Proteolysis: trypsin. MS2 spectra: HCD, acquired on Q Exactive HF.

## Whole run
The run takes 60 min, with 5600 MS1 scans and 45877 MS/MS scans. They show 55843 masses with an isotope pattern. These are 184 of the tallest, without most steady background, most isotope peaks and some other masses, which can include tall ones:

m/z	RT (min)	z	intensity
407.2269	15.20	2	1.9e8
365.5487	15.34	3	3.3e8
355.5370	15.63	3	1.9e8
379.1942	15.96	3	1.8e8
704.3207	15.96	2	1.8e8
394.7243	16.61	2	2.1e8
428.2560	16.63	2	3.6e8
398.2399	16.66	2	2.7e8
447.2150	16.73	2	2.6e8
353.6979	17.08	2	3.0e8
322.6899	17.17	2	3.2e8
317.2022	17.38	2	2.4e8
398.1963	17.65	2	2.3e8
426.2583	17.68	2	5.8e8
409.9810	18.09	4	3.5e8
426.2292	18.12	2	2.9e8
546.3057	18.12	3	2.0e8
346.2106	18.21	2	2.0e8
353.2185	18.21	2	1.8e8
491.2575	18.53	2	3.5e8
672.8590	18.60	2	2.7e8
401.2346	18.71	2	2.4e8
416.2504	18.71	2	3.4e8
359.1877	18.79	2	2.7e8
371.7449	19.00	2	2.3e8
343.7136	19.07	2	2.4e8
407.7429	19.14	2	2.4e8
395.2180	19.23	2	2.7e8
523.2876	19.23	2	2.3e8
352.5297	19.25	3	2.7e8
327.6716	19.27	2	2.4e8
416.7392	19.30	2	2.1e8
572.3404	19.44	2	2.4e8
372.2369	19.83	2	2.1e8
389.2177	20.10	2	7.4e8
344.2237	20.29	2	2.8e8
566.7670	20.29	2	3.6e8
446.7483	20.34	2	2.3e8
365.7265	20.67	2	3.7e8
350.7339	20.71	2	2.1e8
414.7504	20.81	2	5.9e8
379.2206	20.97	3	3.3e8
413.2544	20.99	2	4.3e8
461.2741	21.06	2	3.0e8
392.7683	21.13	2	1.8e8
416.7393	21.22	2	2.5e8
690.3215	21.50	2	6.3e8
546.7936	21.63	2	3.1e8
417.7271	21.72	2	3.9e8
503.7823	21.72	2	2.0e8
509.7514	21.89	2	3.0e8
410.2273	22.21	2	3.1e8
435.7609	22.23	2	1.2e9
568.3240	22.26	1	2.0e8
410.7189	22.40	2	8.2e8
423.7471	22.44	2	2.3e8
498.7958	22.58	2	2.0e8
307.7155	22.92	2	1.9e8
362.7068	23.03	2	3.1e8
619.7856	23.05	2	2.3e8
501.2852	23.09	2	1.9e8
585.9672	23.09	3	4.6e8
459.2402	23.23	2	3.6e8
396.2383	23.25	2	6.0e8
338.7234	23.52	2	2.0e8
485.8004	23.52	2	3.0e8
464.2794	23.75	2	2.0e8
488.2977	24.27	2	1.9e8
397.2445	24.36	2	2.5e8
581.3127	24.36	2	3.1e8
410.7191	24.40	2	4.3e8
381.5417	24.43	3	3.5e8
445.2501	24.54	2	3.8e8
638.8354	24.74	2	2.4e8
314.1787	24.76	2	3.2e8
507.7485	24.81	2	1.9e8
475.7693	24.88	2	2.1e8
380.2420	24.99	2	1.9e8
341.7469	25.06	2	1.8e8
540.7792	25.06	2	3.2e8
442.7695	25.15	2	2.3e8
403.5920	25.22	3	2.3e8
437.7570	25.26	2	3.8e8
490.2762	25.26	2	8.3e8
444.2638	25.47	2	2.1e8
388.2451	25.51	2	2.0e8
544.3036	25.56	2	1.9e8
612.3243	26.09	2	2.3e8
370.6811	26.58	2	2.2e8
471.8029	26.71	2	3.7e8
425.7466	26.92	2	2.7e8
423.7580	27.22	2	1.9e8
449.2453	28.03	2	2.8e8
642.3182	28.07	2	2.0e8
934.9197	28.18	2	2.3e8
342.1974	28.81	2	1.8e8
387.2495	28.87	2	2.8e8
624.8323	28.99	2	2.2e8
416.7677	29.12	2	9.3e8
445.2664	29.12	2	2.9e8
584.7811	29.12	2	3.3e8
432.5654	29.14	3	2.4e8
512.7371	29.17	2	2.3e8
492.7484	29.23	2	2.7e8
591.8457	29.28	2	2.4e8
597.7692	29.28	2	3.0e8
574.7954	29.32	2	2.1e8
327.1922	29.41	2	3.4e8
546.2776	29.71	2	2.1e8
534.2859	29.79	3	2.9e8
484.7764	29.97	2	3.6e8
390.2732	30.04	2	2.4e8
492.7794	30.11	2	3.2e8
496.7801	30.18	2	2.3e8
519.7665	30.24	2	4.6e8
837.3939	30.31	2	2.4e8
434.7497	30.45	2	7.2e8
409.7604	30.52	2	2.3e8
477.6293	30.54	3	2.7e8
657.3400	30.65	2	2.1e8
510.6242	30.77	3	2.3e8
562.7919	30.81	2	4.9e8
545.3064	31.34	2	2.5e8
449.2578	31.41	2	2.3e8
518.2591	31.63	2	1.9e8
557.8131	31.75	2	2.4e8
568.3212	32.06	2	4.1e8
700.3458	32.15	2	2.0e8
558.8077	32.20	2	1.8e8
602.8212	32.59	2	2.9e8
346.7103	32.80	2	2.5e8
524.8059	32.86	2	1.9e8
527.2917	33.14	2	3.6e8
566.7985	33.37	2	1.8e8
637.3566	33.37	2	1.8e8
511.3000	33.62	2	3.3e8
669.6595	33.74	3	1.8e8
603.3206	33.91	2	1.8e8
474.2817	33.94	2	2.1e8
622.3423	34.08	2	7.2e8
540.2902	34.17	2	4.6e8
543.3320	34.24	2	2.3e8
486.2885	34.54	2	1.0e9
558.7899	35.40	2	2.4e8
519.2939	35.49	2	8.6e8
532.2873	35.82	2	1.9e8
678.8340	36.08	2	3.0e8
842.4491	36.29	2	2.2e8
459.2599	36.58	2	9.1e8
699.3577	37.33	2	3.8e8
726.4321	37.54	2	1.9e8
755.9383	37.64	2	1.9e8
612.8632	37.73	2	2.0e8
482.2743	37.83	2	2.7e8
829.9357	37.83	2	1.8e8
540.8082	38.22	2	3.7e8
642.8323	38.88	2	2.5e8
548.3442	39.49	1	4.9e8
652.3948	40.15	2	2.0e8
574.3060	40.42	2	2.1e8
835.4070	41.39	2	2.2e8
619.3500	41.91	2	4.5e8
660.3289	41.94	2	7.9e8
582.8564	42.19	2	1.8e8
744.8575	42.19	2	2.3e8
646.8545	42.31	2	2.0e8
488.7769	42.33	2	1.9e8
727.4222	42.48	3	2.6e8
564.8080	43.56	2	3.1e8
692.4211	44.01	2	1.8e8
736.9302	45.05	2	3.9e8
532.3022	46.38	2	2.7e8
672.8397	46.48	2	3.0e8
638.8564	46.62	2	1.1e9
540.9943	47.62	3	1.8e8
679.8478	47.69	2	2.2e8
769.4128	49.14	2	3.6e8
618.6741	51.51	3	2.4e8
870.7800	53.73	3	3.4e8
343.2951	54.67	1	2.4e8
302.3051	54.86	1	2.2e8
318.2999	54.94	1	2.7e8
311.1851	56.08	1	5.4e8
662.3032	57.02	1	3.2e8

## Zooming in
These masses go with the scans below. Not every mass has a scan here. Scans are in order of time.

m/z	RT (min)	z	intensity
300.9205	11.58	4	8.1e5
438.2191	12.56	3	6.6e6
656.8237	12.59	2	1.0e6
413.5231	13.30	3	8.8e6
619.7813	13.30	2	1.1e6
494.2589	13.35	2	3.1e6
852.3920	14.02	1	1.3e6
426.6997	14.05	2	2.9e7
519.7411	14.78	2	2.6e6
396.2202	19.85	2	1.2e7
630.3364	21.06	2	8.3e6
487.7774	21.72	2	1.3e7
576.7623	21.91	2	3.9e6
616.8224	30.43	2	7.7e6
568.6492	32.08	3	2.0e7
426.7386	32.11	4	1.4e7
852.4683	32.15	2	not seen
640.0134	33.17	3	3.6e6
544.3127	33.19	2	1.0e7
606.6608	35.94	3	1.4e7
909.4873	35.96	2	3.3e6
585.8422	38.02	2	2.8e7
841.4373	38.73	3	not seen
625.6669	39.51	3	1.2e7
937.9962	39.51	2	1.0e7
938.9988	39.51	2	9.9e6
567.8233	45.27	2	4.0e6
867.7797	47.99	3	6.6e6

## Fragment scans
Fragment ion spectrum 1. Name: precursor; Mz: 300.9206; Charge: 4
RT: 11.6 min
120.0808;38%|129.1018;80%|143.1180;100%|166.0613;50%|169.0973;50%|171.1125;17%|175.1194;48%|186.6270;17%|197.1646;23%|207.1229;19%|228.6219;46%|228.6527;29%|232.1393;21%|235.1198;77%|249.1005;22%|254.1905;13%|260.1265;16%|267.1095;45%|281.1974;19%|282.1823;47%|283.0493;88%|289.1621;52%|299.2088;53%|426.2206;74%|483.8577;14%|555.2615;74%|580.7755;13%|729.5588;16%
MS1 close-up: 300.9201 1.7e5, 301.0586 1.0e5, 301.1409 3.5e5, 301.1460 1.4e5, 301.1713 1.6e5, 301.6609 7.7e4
Ions assigned:
m/z 169.0973: b2-NH3
m/z 175.1194: y1
m/z 232.1393: y2
m/z 281.1974: b3-H2O
m/z 282.1823: b3-NH3
m/z 289.1621: y3
m/z 299.2088: b3
m/z 426.2206: y4
m/z 555.2615: y5
Best candidate: KGLIPHEHGGR
Confidence: 99%
Alternatives: n/a

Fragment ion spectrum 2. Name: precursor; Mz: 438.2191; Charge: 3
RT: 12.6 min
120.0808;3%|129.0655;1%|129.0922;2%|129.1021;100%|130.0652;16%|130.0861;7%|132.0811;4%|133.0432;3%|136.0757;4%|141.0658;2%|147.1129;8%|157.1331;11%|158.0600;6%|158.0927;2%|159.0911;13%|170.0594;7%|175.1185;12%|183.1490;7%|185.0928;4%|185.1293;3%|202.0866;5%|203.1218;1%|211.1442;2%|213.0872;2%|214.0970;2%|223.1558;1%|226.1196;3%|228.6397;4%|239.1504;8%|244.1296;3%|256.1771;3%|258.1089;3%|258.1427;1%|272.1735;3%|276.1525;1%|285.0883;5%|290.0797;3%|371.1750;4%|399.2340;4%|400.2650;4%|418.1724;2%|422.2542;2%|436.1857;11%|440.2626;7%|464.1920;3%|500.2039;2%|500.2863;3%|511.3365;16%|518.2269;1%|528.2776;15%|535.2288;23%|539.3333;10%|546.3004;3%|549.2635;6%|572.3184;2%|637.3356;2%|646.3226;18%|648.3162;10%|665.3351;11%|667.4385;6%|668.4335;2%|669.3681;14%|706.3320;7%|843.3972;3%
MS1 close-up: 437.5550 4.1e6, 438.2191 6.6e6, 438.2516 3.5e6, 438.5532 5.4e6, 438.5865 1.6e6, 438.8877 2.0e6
Ions assigned:
m/z 133.0432: immonium C(cam)
m/z 158.0927: y1-NH3
m/z 175.1185: y1
m/z 399.2340: b3
m/z 464.1920: y3
m/z 528.2776: b4
m/z 535.2288: y4
m/z 648.3162: y5
m/z 665.3351: b5
Best candidate: RLEEHIAC[Carbamidomethyl]ER
Confidence: 99%
Alternatives: n/a
Another precursor seems to contribute: VRPSVKPIC[Carbamidomethyl]EK, 3+, precursor 438.25. Ions: y1 147.1129, b2 256.1771, y2 276.1525, y3 436.1857, b4 440.2626, b5 539.3333, y5 646.3226

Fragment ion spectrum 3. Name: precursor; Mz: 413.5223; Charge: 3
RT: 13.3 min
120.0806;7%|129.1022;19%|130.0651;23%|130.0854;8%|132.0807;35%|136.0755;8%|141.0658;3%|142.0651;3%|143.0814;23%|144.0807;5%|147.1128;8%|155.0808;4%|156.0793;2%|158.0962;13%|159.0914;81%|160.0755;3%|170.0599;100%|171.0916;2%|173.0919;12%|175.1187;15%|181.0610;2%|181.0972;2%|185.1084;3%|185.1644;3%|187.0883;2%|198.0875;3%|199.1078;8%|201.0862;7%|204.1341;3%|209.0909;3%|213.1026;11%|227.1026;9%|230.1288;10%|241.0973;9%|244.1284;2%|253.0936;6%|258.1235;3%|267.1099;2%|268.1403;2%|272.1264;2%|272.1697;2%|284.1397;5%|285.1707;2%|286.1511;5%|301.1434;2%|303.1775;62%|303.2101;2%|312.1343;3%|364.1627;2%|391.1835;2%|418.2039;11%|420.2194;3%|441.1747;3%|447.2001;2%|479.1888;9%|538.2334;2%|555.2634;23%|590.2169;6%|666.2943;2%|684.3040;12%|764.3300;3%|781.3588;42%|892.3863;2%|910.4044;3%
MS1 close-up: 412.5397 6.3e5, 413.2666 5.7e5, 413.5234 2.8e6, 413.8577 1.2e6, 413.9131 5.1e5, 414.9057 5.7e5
Ions assigned:
m/z 143.0814: int AA
m/z 159.0914: immonium W
m/z 173.0919: int AE-CO
m/z 175.1187: y1
m/z 199.1078: int EP-CO
m/z 201.0862: int AE
m/z 209.0909: int EP-H2O
m/z 227.1026: int EP
m/z 230.1288: a2
m/z 253.0936: int HD
m/z 258.1235: b2
m/z 267.1099: int EH
m/z 272.1264: int AAE
m/z 286.1511: y2-NH3
m/z 303.1775: y2
m/z 364.1627: int PEH
m/z 391.1835: y6++
m/z 418.2039: y3
m/z 479.1888: int PEHD
m/z 538.2334: y4-NH3
m/z 666.2943: b6-H2O
m/z 684.3040: b6
m/z 764.3300: y6-NH3
m/z 781.3588: y6
m/z 892.3863: y7-H2O
m/z 910.4044: y7
Best candidate: WAAEPEHDQR
Confidence: 99%
Alternatives: n/a

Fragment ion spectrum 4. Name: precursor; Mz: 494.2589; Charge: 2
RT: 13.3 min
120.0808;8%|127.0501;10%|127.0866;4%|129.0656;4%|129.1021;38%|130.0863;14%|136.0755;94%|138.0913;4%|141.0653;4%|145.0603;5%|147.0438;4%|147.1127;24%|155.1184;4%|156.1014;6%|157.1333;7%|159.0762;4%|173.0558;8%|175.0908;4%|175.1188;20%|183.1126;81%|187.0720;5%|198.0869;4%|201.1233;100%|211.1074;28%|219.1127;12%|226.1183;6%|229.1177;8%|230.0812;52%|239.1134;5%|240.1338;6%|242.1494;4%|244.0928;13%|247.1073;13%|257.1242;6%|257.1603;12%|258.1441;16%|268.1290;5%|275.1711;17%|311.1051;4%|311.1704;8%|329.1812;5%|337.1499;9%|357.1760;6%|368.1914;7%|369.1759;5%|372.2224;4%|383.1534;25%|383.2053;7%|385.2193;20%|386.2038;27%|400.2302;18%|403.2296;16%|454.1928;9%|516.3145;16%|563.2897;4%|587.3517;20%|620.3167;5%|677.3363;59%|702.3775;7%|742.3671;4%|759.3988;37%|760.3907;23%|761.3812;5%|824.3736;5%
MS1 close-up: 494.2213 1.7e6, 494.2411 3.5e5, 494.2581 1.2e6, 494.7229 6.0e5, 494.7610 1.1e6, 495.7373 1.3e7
Ions assigned:
m/z 129.1021: y1-H2O
m/z 130.0863: y1-NH3
m/z 147.1127: y1
m/z 201.1233: a2
m/z 211.1074: b2-H2O
m/z 229.1177: b2
m/z 244.0928: int GDA
m/z 257.1603: y2-H2O
m/z 258.1441: a3
m/z 268.1290: b3-H2O
m/z 275.1711: y2
m/z 357.1760: int GDAI
m/z 383.1534: b4-H2O
m/z 385.2193: y3-H2O
m/z 386.2038: y3-NH3
m/z 403.2296: y3
m/z 454.1928: b5-H2O
m/z 516.3145: y4
m/z 587.3517: y5
m/z 702.3775: y6
m/z 742.3671: y7-NH3
m/z 759.3988: y7
m/z 824.3736: b8-NH3
Best candidate: EVGDAIQQK
Confidence: 99%
Alternatives: n/a
Another precursor seems to contribute: YM[Oxidation]GGYPQR, 2+, precursor 494.22. Ions: y1 175.1188, b2 311.1051, y3 400.2302, y4 563.2897, y5 620.3167, y6 677.3363

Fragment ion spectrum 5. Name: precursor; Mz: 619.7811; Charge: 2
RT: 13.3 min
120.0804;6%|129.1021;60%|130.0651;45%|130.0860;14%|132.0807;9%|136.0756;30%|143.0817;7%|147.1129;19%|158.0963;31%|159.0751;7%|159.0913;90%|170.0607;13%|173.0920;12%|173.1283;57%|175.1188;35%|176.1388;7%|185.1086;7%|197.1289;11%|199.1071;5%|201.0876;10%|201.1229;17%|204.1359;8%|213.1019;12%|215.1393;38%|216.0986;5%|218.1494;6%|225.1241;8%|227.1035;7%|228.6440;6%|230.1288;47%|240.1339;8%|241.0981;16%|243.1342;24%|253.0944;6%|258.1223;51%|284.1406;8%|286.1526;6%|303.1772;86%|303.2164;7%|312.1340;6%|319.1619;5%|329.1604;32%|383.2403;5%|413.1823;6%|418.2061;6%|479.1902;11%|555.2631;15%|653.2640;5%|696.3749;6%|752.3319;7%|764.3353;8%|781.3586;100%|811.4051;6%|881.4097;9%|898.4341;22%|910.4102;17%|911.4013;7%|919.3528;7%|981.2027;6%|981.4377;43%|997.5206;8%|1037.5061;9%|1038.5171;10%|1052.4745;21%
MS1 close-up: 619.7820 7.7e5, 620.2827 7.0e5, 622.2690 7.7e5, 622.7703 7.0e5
Same neutral mass as scan 3, at another charge and at about the same time. The peaks in common include that scan's b2, y1, y2, y3 and y6.
Ions assigned:
m/z 143.0817: int AA
m/z 159.0913: immonium W
m/z 173.0920: int AE-CO
m/z 175.1188: y1
m/z 199.1071: int EP-CO
m/z 201.0876: int AE
m/z 227.1035: int EP
m/z 230.1288: a2
m/z 253.0944: int HD
m/z 258.1223: b2
m/z 286.1526: y2-NH3
m/z 303.1772: y2
m/z 329.1604: b3
m/z 418.2061: y3
m/z 479.1902: int PEHD
m/z 764.3353: y6-NH3
m/z 781.3586: y6
m/z 981.4377: y8
m/z 1052.4745: y9
Best candidate: WAAEPEHDQR
Confidence: 99%
Alternatives: n/a

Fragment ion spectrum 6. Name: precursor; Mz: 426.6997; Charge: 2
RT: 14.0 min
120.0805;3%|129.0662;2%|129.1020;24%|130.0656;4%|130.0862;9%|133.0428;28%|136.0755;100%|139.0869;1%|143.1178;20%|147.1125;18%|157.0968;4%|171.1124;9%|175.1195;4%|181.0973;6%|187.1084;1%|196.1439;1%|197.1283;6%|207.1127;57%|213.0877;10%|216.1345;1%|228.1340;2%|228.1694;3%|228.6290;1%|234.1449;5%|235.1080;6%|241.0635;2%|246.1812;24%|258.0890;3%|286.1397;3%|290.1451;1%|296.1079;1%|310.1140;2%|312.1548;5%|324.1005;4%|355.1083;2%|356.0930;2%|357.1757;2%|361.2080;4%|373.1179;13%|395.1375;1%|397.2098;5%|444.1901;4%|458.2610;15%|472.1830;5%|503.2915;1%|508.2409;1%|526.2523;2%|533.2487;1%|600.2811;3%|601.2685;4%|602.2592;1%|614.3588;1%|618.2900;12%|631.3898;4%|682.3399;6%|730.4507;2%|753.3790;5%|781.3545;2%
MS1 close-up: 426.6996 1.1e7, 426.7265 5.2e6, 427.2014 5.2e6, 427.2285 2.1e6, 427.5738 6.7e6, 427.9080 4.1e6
Ions assigned:
m/z 129.1020: y1-H2O
m/z 130.0862: y1-NH3
m/z 133.0428: immonium C(cam)
m/z 136.0755: immonium Y
m/z 147.1125: y1
m/z 207.1127: a2
m/z 213.0877: int PD
m/z 228.1694: y2-H2O
m/z 235.1080: b2
m/z 246.1812: y2
m/z 258.0890: int C[Carbamidomethyl]P
m/z 296.1079: int YC[Carbamidomethyl]-CO
m/z 312.1548: int PDV
m/z 324.1005: int YC[Carbamidomethyl]
m/z 361.2080: y3
m/z 373.1179: int C[Carbamidomethyl]PD
m/z 395.1375: b3
m/z 458.2610: y4
m/z 472.1830: int C[Carbamidomethyl]PDV
m/z 600.2811: y5-H2O
m/z 601.2685: y5-NH3
m/z 618.2900: y5
m/z 781.3545: y6
Best candidate: AYC[Carbamidomethyl]PDVK
Confidence: 99%
Alternatives: n/a

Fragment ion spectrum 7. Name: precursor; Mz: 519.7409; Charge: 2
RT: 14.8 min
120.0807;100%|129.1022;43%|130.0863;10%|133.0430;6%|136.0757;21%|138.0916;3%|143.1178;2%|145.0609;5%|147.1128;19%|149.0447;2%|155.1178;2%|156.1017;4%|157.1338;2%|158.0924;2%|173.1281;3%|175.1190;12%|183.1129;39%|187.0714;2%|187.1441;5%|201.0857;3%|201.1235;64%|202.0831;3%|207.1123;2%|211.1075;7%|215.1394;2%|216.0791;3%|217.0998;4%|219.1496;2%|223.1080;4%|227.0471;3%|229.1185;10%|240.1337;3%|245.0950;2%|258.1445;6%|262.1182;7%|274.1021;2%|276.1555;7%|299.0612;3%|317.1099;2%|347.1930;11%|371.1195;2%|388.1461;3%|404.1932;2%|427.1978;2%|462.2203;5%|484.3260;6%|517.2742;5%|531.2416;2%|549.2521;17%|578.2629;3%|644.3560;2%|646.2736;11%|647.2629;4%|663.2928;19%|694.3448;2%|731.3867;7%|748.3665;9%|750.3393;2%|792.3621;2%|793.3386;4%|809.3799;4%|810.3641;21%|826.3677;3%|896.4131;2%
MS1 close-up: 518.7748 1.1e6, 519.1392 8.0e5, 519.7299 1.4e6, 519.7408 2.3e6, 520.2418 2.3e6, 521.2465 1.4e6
Ions assigned:
m/z 120.0807: immonium F
m/z 129.1022: y1-H2O
m/z 130.0863: y1-NH3
m/z 147.1128: y1
m/z 187.0714: int DA
m/z 201.0857: int AE
m/z 201.1235: a2
m/z 202.0831: int NS
m/z 211.1075: b2-H2O
m/z 229.1185: b2
m/z 258.1445: y2-H2O
m/z 262.1182: int FN
m/z 274.1021: int SDA
m/z 276.1555: y2
m/z 317.1099: int NSD
m/z 347.1930: y3
m/z 388.1461: int NSDA
m/z 462.2203: y4
m/z 531.2416: y5-H2O
m/z 549.2521: y5
m/z 646.2736: y6-NH3
m/z 663.2928: y6
m/z 793.3386: y7-NH3
m/z 810.3641: y7
Best candidate: EVFNSDAEK
Confidence: 99%
Alternatives: n/a

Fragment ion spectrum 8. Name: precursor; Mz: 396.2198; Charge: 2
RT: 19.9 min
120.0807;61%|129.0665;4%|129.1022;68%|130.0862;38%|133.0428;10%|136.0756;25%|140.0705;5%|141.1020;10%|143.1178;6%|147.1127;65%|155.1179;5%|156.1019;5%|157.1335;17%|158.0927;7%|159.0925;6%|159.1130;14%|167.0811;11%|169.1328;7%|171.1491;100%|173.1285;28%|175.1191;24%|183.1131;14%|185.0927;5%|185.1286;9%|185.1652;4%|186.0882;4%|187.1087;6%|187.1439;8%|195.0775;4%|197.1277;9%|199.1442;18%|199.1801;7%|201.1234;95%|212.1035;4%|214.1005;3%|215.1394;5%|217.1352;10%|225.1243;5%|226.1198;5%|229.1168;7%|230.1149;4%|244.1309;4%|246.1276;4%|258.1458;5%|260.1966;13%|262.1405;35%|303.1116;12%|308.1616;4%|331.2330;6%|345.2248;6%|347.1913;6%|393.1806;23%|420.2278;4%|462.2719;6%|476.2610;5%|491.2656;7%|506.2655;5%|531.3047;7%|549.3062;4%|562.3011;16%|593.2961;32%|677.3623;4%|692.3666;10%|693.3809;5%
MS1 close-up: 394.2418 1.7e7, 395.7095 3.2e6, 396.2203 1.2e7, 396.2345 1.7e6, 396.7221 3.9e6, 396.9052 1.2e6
Ions assigned:
m/z 129.1022: y1-H2O
m/z 130.0862: y1-NH3
m/z 147.1127: y1
m/z 171.1491: a2
m/z 199.1442: b2
m/z 244.1309: y2-H2O
m/z 262.1405: y2
m/z 393.1806: y3
m/z 506.2655: y4
m/z 593.2961: y5
m/z 692.3666: y6
Best candidate: VVSLMDK
Confidence: 95%
Alternatives: n/a

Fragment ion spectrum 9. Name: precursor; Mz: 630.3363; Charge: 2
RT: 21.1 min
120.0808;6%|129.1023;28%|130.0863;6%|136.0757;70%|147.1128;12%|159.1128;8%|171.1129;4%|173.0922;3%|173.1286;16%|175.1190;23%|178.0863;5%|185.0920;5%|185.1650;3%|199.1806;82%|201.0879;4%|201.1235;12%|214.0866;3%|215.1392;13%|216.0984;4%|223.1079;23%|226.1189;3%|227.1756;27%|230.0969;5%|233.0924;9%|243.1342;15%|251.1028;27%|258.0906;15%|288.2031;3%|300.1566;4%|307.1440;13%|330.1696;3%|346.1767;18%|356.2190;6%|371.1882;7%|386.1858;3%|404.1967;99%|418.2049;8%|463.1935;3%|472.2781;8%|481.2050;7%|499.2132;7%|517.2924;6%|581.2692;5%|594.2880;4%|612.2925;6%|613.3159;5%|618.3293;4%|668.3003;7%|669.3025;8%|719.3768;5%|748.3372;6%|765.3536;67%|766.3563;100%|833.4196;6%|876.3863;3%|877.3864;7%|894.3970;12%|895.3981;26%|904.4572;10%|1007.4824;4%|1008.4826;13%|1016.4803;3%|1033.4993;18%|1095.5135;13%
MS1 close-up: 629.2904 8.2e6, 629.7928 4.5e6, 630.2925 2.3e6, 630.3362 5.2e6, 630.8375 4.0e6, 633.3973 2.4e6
Ions assigned:
m/z 129.1023: y1-H2O
m/z 130.0863: y1-NH3
m/z 147.1128: y1
m/z 199.1806: a2
m/z 227.1756: b2
m/z 307.1440: y2
m/z 356.2190: b3
m/z 386.1858: y3-H2O
m/z 404.1967: y3
m/z 618.3293: y5
m/z 719.3768: y6
m/z 833.4196: y7
m/z 904.4572: y8
m/z 1016.4803: y9-NH3
m/z 1033.4993: y9
Best candidate: LIEANTTIPC[Carbamidomethyl]K
Confidence: 99%
Alternatives: n/a
Another precursor seems to contribute: YSIEPSYGGER, 2+, precursor 629.29. Ions: y1 175.1190, b2 251.1028, y4 418.2049, y5 581.2692, y6 668.3003, y7 765.3536, y8 894.3970, y9 1007.4824

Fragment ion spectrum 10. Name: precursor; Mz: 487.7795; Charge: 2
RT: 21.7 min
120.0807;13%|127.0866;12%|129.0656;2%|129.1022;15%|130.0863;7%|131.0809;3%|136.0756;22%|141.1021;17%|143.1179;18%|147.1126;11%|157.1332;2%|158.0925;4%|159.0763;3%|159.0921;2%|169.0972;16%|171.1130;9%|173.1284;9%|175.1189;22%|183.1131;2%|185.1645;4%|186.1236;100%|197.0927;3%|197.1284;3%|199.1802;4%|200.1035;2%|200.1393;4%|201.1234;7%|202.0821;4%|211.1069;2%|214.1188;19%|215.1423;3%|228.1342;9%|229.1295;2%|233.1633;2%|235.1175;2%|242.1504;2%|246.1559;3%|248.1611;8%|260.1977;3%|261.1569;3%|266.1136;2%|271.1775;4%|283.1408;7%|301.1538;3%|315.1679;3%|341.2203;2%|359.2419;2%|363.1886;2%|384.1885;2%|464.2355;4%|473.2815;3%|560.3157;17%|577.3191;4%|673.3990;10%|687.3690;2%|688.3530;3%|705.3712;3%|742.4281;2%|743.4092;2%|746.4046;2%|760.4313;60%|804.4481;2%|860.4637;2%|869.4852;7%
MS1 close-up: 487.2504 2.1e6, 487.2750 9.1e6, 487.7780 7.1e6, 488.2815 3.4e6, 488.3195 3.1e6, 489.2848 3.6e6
Ions assigned:
m/z 129.1022: y1-H2O
m/z 130.0863: y1-NH3
m/z 143.1179: a2
m/z 147.1126: y1
m/z 171.1130: b2
m/z 248.1611: y2
m/z 363.1886: y3
m/z 464.2355: y4
m/z 577.3191: y5
m/z 687.3690: y6-H2O
m/z 688.3530: y6-NH3
m/z 705.3712: y6
m/z 804.4481: y7
Best candidate: GLVQITDTK
Confidence: 90%
Alternatives: n/a

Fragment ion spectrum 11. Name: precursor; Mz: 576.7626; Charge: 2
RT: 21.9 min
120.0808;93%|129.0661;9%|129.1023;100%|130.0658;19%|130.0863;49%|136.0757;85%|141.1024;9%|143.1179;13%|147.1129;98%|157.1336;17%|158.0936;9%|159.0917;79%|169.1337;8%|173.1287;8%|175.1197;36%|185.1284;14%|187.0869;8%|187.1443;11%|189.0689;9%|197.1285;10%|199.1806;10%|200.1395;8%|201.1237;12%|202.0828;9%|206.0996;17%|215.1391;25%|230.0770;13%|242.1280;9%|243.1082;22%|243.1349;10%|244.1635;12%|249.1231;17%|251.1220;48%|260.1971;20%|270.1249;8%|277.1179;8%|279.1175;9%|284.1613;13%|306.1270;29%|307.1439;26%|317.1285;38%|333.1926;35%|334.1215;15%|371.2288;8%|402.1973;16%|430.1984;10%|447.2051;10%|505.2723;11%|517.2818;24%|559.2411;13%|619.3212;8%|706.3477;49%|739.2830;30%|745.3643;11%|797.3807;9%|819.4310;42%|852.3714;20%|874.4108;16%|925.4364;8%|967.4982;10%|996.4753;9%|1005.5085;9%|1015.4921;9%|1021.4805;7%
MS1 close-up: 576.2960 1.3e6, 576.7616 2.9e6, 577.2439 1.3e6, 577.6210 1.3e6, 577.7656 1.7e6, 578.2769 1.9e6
Ions assigned:
m/z 120.0808: immonium F
m/z 129.1023: y1-H2O
m/z 130.0863: y1-NH3
m/z 147.1129: y1
m/z 251.1220: a2
m/z 279.1175: b2
m/z 307.1439: y2
m/z 517.2818: y4
m/z 745.3643: y6
m/z 874.4108: y7
m/z 1021.4805: y8
Best candidate: MFENNPIC[Carbamidomethyl]K
Confidence: 99%
Alternatives: n/a

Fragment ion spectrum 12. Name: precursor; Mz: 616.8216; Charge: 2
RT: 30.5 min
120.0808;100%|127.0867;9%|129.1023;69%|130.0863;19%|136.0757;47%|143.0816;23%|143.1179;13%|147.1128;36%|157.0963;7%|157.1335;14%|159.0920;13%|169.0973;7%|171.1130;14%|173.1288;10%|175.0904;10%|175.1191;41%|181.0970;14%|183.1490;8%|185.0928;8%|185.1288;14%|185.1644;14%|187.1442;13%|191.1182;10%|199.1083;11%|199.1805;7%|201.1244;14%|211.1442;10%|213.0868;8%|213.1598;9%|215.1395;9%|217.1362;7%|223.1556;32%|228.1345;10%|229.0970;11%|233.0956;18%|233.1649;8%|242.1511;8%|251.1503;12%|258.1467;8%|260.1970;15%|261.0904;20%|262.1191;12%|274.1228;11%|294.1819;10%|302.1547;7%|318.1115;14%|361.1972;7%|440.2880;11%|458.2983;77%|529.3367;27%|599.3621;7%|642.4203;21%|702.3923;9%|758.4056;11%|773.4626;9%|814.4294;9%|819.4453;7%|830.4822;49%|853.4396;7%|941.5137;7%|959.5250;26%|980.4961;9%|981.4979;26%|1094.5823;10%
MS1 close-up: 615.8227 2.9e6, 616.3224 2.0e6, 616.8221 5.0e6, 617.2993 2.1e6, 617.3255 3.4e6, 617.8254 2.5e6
Ions assigned:
m/z 129.1023: y1-H2O
m/z 130.0863: y1-NH3
m/z 143.0816: b2
m/z 147.1128: y1
m/z 260.1970: y2
m/z 274.1228: b3
m/z 302.1547: int GML
m/z 318.1115: int MEG
m/z 440.2880: y4-H2O
m/z 458.2983: y4
m/z 529.3367: y5
m/z 642.4203: y6
m/z 773.4626: y7
m/z 830.4822: y8
m/z 941.5137: y9-H2O
m/z 959.5250: y9
Best candidate: AAMEGMLAPTLK
Confidence: 99%
Alternatives: n/a

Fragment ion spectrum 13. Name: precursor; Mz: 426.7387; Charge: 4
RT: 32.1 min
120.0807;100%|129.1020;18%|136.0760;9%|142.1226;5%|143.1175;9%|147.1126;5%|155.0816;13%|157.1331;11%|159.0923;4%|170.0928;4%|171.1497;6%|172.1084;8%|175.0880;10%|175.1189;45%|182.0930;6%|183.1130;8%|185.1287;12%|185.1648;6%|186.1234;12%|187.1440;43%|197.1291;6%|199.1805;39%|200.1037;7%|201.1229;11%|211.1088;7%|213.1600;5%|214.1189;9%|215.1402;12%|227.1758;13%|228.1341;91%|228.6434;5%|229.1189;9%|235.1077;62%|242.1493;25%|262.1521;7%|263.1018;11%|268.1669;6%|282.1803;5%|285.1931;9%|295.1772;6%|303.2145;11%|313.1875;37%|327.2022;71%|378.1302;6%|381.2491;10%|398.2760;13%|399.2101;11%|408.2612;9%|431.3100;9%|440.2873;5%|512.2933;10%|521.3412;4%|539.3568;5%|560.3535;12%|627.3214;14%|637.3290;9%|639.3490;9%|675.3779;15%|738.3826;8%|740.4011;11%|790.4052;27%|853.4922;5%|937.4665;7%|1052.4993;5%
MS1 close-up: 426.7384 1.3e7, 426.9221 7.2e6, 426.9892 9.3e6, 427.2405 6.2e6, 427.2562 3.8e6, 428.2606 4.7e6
Ions assigned:
m/z 120.0807: immonium F
m/z 175.1189: y1
m/z 185.1648: int VI-CO
m/z 186.1234: int NV-CO
m/z 199.1805: int IL-CO
m/z 201.1229: int LD-CO
m/z 211.1088: b2-NH3
m/z 213.1600: int VI
m/z 214.1189: int NV
m/z 227.1758: int IL
m/z 228.1341: b2
m/z 229.1189: int LD
m/z 235.1077: int DF-CO
m/z 263.1018: int DF
m/z 303.2145: y2
m/z 327.2022: b3
m/z 378.1302: int DFD
m/z 408.2612: b4-H2O
m/z 431.3100: y3
m/z 521.3412: b5-H2O
m/z 539.3568: b5
m/z 560.3535: y4
m/z 675.3779: y5
m/z 790.4052: y6
m/z 937.4665: y7
m/z 1052.4993: y8
Best candidate: LNVVILDFDDEKKR
Confidence: 99%
Alternatives: n/a
Another precursor seems to contribute: QALIILDIHSR, 3+, precursor 426.92. Ions: b2 200.1037, y2 262.1521, b3 313.1875, y3 399.2101, y4 512.2933, y5 627.3214, y6 740.4011, y7 853.4922

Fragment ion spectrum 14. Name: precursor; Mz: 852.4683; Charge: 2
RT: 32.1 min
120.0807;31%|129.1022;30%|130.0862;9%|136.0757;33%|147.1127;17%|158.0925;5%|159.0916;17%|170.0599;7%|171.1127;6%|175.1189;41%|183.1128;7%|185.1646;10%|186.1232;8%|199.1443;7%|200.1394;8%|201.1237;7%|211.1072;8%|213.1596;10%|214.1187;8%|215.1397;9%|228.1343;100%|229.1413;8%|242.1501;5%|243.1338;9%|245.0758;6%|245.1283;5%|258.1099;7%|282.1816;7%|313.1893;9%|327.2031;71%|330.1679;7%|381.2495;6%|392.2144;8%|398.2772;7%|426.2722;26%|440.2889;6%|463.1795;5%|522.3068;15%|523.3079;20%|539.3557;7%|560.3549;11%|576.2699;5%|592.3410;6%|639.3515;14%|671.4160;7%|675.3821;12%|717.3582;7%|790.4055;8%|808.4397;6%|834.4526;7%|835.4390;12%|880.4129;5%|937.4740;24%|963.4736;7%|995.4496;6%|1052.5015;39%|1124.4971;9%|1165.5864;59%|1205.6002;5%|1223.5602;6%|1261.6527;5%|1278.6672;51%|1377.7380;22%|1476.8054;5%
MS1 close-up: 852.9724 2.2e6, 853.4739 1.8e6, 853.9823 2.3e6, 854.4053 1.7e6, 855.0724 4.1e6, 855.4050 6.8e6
Same neutral mass as scan 13, in a different charge state and at about the same time. The peaks in common include that scan's b3, b5, y1, y4, y5, y6, y7 and y8.
Ions assigned:
m/z 120.0807: immonium F
m/z 158.0925: y1-NH3
m/z 175.1189: y1
m/z 185.1646: int VI-CO
m/z 186.1232: int NV-CO
m/z 199.1443: int VV
m/z 200.1394: a2
m/z 211.1072: b2-NH3
m/z 213.1596: int VI
m/z 214.1187: int NV
m/z 228.1343: b2
m/z 245.0758: int DE
m/z 313.1893: int NVV
m/z 327.2031: b3
m/z 398.2772: a4
m/z 426.2722: b4
m/z 539.3557: b5
m/z 560.3549: y4
m/z 675.3821: y5
m/z 790.4055: y6
m/z 937.4740: y7
m/z 1052.5015: y8
m/z 1165.5864: y9
m/z 1261.6527: y10-NH3
m/z 1278.6672: y10
m/z 1377.7380: y11
m/z 1476.8054: y12
Best candidate: LNVVILDFDDEKKR
Confidence: 99%
Alternatives: n/a

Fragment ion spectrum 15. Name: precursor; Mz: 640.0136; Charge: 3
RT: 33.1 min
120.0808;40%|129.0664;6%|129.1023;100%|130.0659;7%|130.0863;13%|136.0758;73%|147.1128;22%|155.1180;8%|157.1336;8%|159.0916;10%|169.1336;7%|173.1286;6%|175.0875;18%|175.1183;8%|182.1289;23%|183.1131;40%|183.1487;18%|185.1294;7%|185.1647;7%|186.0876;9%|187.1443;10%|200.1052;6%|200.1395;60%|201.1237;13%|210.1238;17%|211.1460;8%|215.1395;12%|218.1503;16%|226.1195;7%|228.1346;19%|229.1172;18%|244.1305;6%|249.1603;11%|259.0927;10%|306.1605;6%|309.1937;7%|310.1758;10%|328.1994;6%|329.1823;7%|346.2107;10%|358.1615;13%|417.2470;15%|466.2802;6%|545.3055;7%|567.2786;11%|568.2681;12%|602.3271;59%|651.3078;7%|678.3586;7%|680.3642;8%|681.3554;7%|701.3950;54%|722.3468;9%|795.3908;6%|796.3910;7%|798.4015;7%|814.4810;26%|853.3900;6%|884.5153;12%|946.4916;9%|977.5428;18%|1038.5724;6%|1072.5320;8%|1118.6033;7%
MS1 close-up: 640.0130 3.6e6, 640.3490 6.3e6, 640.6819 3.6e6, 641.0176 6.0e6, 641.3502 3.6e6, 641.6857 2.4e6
Ions assigned:
m/z 129.1023: y1-H2O
m/z 130.0863: y1-NH3
m/z 136.0758: immonium Y
m/z 147.1128: y1
m/z 186.0876: int GQ
m/z 200.1052: int QA
m/z 200.1395: a2
m/z 201.1237: y2-NH3
m/z 210.1238: b2-H2O
m/z 218.1503: y2
m/z 228.1346: b2
m/z 229.1172: int VE
m/z 244.1305: int DK
m/z 259.0927: int EE
m/z 309.1937: b3-H2O
m/z 310.1758: b3-NH3
m/z 328.1994: y3-H2O
m/z 329.1823: y3-NH3
m/z 346.2107: y3
m/z 358.1615: int VEE
m/z 417.2470: y4
m/z 545.3055: y5
m/z 567.2786: b5-H2O
m/z 568.2681: b5-NH3
m/z 602.3271: y6
m/z 678.3586: b12-H2O++
m/z 680.3642: b6-H2O
m/z 701.3950: y7
m/z 795.3908: b7-H2O
m/z 814.4810: y8
m/z 977.5428: y9
Best candidate: QVVEELDKYIVGQAQAK
Confidence: 99%
Alternatives: n/a

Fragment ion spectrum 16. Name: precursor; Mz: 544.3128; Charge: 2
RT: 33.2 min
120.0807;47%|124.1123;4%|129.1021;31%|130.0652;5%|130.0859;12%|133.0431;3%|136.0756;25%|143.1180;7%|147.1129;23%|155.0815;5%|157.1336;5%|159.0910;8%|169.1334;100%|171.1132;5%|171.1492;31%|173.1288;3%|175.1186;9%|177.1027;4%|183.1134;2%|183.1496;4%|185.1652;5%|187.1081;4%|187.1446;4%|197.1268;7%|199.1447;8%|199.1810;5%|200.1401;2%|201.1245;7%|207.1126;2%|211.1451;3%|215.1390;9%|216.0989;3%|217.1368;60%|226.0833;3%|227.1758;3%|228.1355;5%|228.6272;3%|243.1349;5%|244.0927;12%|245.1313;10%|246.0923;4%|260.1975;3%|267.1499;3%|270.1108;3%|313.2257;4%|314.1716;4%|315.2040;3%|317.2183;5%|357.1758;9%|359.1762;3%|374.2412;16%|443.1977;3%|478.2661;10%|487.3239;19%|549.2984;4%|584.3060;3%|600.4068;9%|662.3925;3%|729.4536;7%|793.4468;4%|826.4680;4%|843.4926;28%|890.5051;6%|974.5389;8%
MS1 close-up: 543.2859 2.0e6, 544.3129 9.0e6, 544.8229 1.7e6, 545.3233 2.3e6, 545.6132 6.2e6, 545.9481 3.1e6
Ions assigned:
m/z 129.1021: y1-H2O
m/z 130.0859: y1-NH3
m/z 147.1129: y1
m/z 217.1368: a2
m/z 228.1355: int LGG
m/z 245.1313: b2
m/z 260.1975: y2
m/z 317.2183: y3
m/z 357.1758: int NEI
m/z 359.1762: b3
m/z 374.2412: y4
m/z 487.3239: y5
m/z 600.4068: y6
m/z 729.4536: y7
m/z 826.4680: y8-NH3
m/z 843.4926: y8
m/z 974.5389: y9
Best candidate: LMNEILGGIK
Confidence: 99%
Alternatives: n/a

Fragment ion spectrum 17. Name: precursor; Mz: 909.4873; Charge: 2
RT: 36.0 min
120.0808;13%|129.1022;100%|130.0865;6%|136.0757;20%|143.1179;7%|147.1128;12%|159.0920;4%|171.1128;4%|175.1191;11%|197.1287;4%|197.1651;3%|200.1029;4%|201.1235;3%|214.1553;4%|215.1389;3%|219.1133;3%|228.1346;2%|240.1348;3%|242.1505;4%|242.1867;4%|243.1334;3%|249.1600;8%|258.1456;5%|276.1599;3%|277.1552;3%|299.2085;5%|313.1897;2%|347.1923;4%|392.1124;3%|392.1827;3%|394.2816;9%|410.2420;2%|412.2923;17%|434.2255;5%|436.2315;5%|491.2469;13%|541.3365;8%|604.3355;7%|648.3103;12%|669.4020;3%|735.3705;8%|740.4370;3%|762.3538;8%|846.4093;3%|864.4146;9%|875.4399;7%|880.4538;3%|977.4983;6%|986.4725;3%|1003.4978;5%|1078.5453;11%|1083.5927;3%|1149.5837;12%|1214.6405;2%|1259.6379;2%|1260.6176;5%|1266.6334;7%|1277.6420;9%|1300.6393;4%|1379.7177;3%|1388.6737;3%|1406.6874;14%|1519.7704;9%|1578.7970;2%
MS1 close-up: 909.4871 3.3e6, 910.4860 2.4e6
Ions assigned:
m/z 129.1022: y1-H2O
m/z 130.0865: y1-NH3
m/z 143.1179: a2
m/z 147.1128: y1
m/z 171.1128: b2
m/z 197.1287: int TI-H2O
m/z 200.1029: int QA
m/z 215.1389: int TI
m/z 242.1867: int LK
m/z 243.1334: int LE
m/z 299.2085: b3
m/z 394.2816: b4-H2O
m/z 412.2923: b4
m/z 434.2255: y4
m/z 491.2469: y5
m/z 541.3365: b5
m/z 604.3355: y6
m/z 735.3705: y7
m/z 740.4370: b7
m/z 846.4093: y8-H2O
m/z 864.4146: y8
m/z 977.4983: y9
m/z 1078.5453: y10
m/z 1149.5837: y11
m/z 1214.6405: b11
m/z 1259.6379: y12-H2O
m/z 1260.6176: y12-NH3
m/z 1277.6420: y12
m/z 1388.6737: y13-H2O
m/z 1406.6874: y13
m/z 1519.7704: y14
Best candidate: GLKLEQATIEMLGTADK
Confidence: 99%
Alternatives: n/a

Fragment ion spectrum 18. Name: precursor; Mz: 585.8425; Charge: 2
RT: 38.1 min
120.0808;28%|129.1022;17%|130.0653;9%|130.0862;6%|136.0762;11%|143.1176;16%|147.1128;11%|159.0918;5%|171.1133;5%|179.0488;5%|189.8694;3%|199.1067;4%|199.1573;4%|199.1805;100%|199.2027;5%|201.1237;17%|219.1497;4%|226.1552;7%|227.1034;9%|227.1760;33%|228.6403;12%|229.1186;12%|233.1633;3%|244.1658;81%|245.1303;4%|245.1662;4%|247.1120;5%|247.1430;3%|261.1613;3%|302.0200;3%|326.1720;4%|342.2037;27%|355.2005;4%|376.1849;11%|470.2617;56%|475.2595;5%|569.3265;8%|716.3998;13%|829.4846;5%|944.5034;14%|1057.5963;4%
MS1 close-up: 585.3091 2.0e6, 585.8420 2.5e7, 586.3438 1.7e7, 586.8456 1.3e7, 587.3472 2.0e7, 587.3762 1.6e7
Ions assigned:
m/z 120.0808: immonium F
m/z 129.1022: y1-H2O
m/z 130.0862: y1-NH3
m/z 147.1128: y1
m/z 199.1067: int PE-CO
m/z 199.1805: a2
m/z 201.1237: int LD-CO
m/z 219.1497: int FV-CO
m/z 226.1552: y2-H2O
m/z 227.1034: int PE
m/z 227.1760: b2
m/z 229.1186: int LD
m/z 233.1633: int IF-CO
m/z 244.1658: y2
m/z 247.1430: int FV
m/z 261.1613: int IF
m/z 326.1720: int VPE
m/z 342.2037: b3
m/z 355.2005: y3-H2O
m/z 376.1849: int DIF
m/z 470.2617: y4
m/z 475.2595: int DIFV
m/z 569.3265: y5
m/z 716.3998: y6
m/z 829.4846: y7
m/z 944.5034: y8
m/z 1057.5963: y9
Best candidate: ILDIFVPEPK
Confidence: 99%
Alternatives: n/a

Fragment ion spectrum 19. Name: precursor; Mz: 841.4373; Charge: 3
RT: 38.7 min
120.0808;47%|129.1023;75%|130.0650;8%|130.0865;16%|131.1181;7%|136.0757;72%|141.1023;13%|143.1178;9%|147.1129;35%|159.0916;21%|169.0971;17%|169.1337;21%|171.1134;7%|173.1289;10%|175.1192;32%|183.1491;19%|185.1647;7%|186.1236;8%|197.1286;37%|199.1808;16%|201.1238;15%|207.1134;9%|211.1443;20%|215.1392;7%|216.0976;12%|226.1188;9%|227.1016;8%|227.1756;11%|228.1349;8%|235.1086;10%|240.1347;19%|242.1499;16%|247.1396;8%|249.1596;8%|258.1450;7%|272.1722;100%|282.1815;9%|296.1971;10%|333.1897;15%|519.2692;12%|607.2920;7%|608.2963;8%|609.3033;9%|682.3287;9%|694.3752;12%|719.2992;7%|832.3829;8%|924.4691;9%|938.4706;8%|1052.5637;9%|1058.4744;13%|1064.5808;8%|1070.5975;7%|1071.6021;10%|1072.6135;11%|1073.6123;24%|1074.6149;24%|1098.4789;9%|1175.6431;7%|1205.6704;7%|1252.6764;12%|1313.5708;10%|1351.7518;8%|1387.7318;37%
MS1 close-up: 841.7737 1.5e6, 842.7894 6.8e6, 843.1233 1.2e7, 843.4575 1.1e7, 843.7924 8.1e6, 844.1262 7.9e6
Ions assigned:
m/z 129.1023: y1-H2O
m/z 130.0865: y1-NH3
m/z 136.0757: immonium Y
m/z 147.1129: y1
m/z 183.1491: a2
m/z 201.1238: y4-NH3++
m/z 211.1443: b2
m/z 240.1347: int PAA
m/z 258.1450: y5-H2O++
m/z 282.1815: b3
m/z 832.3829: b8
m/z 924.4691: y8
m/z 1052.5637: y9
m/z 1058.4744: b10
m/z 1252.6764: y11
m/z 1351.7518: y12
Best candidate: IPAAYSNDPEIVSLKEYVDTAVK
Confidence: 90%
Alternatives: n/a

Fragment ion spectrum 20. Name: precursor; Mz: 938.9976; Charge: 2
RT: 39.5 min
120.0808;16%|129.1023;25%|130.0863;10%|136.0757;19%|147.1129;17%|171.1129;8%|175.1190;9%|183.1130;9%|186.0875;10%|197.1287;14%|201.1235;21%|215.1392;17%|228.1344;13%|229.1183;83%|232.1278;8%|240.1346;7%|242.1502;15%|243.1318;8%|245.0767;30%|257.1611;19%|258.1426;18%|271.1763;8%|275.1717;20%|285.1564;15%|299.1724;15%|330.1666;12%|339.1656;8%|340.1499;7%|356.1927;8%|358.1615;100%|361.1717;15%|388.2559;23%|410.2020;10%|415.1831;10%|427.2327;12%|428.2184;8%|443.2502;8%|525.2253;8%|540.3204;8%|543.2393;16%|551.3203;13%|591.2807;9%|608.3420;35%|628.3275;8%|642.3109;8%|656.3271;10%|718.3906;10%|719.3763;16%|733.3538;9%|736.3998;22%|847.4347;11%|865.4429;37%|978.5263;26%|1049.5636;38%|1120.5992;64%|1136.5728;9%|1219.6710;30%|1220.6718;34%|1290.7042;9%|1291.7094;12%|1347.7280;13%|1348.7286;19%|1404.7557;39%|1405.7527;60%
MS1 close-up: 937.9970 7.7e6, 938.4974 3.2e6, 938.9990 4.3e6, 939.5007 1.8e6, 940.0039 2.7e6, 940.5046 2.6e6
Ions assigned:
m/z 129.1023: y1-H2O
m/z 130.0863: y1-NH3
m/z 136.0757: immonium Y
m/z 147.1129: y1
m/z 171.1129: int IG
m/z 186.0875: int QG
m/z 201.1235: a2
m/z 215.1392: int EI-CO
m/z 228.1344: int IGG
m/z 229.1183: b2
m/z 242.1502: int IQ
m/z 243.1318: int EI
m/z 245.0767: int DE
m/z 257.1611: y2-H2O
m/z 258.1426: y2-NH3
m/z 275.1717: y2
m/z 285.1564: int GGAV
m/z 299.1724: int IGGA
m/z 330.1666: a3
m/z 340.1499: b3-H2O
m/z 358.1615: b3
m/z 388.2559: y3
m/z 415.1831: int DEIG
m/z 551.3203: y4
m/z 608.3420: y5
m/z 628.3275: a7
m/z 656.3271: b7
m/z 719.3763: y6-NH3
m/z 736.3998: y6
m/z 847.4347: y7-H2O
m/z 865.4429: y7
m/z 978.5263: y8
m/z 1049.5636: y9
m/z 1120.5992: y10
m/z 1219.6710: y11
m/z 1220.6718: y11 M+1
m/z 1290.7042: y12
m/z 1291.7094: y12 M+1
m/z 1347.7280: y13
m/z 1348.7286: y13 M+1
m/z 1404.7557: y14
m/z 1405.7527: y14 M+1
Best candidate: IDEIGGAVAAIEQGYIQK picked at isotope +2
Confidence: 99%
Alternatives: n/a

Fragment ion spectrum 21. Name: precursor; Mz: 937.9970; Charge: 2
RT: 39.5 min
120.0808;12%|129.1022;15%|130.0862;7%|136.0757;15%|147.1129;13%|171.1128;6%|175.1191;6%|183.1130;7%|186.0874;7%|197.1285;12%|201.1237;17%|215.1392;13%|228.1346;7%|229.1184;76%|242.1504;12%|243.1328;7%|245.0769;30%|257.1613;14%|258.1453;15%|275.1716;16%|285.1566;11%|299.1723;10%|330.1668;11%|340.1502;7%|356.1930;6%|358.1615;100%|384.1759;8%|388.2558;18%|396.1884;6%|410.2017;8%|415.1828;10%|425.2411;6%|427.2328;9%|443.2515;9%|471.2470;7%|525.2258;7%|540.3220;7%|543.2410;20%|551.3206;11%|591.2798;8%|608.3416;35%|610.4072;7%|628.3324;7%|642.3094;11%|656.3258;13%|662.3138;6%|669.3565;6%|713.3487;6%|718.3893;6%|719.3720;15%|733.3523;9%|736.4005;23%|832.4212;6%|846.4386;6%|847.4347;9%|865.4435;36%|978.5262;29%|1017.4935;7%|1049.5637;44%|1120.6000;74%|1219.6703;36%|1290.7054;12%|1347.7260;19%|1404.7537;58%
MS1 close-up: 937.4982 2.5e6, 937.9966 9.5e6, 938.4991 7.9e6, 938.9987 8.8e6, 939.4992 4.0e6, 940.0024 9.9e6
Ions assigned:
m/z 129.1022: y1-H2O
m/z 130.0862: y1-NH3
m/z 136.0757: immonium Y
m/z 147.1129: y1
m/z 171.1128: int IG
m/z 186.0874: int QG
m/z 201.1237: a2
m/z 215.1392: int EI-CO
m/z 228.1346: int IGG
m/z 229.1184: b2
m/z 242.1504: int IQ
m/z 243.1328: int EI
m/z 245.0769: int DE
m/z 257.1613: y2-H2O
m/z 258.1453: y2-NH3
m/z 275.1716: y2
m/z 285.1566: int GGAV
m/z 299.1723: int IGGA
m/z 330.1668: a3
m/z 340.1502: b3-H2O
m/z 358.1615: b3
m/z 388.2558: y3
m/z 415.1828: int DEIG
m/z 443.2515: a4
m/z 471.2470: b4
m/z 551.3206: y4
m/z 608.3416: y5
m/z 628.3324: a7
m/z 656.3258: b7
m/z 719.3720: y6-NH3
m/z 736.4005: y6
m/z 847.4347: y7-H2O
m/z 865.4435: y7
m/z 978.5262: y8
m/z 1049.5637: y9
m/z 1120.6000: y10
m/z 1219.6703: y11
m/z 1290.7054: y12
m/z 1347.7260: y13
m/z 1404.7537: y14
Best candidate: IDEIGGAVAAIEQGYIQK
Confidence: 99%
Alternatives: n/a

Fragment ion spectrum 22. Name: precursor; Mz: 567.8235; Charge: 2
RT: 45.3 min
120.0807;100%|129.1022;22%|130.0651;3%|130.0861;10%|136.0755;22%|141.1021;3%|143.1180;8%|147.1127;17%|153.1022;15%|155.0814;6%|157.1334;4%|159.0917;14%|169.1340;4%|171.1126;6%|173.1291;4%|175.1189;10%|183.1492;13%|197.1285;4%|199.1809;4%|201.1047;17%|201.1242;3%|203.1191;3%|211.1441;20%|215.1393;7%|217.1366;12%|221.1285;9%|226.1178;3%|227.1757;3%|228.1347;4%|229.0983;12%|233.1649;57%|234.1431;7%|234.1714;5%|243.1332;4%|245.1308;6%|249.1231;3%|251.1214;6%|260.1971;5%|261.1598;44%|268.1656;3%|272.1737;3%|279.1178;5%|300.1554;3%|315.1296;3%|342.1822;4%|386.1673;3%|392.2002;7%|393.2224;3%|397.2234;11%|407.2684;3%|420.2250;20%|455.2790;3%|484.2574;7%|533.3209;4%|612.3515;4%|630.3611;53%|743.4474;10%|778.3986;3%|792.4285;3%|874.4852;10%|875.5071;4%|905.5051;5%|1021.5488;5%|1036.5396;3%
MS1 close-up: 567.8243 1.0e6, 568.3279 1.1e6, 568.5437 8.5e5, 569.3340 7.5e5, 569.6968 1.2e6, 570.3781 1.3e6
Ions assigned:
m/z 120.0807: immonium F
m/z 129.1022: y1-H2O
m/z 130.0861: y1-NH3
m/z 147.1127: y1
m/z 159.0917: immonium W
m/z 183.1492: int IP-CO
m/z 211.1441: int IP
m/z 217.1366: int MI-CO
m/z 233.1649: a2
m/z 234.1431: y2
m/z 245.1308: int MI
m/z 251.1214: int FM-CO
m/z 261.1598: b2
m/z 279.1178: int FM
m/z 342.1822: int MIP
m/z 392.2002: b3
m/z 397.2234: int PLW
m/z 420.2250: y3
m/z 484.2574: int PLWS
m/z 612.3515: y5-H2O
m/z 630.3611: y5
m/z 743.4474: y6
m/z 874.4852: y7
m/z 1021.5488: y8
Best candidate: IFMIPLWSK
Confidence: 99%
Alternatives: n/a

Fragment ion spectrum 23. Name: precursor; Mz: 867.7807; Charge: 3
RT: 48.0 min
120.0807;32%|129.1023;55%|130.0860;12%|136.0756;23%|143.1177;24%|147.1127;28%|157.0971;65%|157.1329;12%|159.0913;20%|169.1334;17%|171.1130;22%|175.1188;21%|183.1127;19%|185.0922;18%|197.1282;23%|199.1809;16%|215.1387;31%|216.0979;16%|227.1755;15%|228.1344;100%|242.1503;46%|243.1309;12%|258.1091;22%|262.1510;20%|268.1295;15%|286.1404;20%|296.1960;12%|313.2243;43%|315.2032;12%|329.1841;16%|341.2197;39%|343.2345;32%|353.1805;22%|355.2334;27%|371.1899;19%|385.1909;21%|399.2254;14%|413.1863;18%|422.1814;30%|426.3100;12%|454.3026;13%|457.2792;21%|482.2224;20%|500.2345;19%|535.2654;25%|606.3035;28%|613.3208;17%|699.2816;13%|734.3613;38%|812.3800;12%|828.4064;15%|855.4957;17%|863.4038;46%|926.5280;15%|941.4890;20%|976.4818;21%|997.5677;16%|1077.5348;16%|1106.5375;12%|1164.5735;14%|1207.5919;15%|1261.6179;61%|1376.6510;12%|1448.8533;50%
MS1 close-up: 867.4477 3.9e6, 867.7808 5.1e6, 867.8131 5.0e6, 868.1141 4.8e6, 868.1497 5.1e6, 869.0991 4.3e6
Ions assigned:
m/z 175.1188: y1
m/z 215.1387: a2
m/z 243.1309: b2
m/z 262.1510: y2
m/z 286.1404: int GLD
m/z 329.1841: int ISQ
m/z 353.1805: b3-H2O
m/z 355.2334: int QLI
m/z 371.1899: b3
m/z 399.2254: int IGLD
m/z 422.1814: y3
m/z 482.2224: b4-H2O
m/z 500.2345: b4
m/z 535.2654: y4
m/z 606.3035: y5
m/z 613.3208: b5
m/z 734.3613: y6
m/z 828.4064: b7
m/z 863.4038: y7
m/z 941.4890: b8
m/z 976.4818: y8
m/z 1077.5348: y9
m/z 1164.5735: y10
m/z 1261.6179: y11
m/z 1376.6510: y12
Best candidate: ELQEISQLIGLDPSTLEQALC[Carbamidomethyl]SR picked at isotope +1
Confidence: 99%
Alternatives: n/a

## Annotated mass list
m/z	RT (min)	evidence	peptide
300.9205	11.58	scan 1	KGLIPHEHGGR
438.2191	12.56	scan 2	RLEEHIAC[Carbamidomethyl]ER
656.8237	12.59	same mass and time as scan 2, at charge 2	RLEEHIAC[Carbamidomethyl]ER
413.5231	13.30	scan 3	WAAEPEHDQR
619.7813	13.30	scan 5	WAAEPEHDQR
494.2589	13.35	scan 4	EVGDAIQQK
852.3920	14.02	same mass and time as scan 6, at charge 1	AYC[Carbamidomethyl]PDVK
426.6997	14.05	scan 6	AYC[Carbamidomethyl]PDVK
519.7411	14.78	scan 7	EVFNSDAEK
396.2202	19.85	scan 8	VVSLMDK
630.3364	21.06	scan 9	LIEANTTIPC[Carbamidomethyl]K
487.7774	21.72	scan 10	GLVQITDTK
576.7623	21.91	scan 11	MFENNPIC[Carbamidomethyl]K
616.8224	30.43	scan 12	AAMEGMLAPTLK
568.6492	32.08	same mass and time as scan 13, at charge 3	LNVVILDFDDEKKR
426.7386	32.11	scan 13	LNVVILDFDDEKKR
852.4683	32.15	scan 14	LNVVILDFDDEKKR
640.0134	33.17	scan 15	QVVEELDKYIVGQAQAK
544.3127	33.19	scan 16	LMNEILGGIK
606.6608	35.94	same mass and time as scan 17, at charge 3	GLKLEQATIEMLGTADK
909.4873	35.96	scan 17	GLKLEQATIEMLGTADK
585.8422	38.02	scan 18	ILDIFVPEPK
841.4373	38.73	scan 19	IPAAYSNDPEIVSLKEYVDTAVK
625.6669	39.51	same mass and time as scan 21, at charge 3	IDEIGGAVAAIEQGYIQK
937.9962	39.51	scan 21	IDEIGGAVAAIEQGYIQK
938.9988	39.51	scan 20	IDEIGGAVAAIEQGYIQK picked at isotope +2
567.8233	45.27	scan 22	IFMIPLWSK
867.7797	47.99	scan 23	ELQEISQLIGLDPSTLEQALC[Carbamidomethyl]SR picked at isotope +1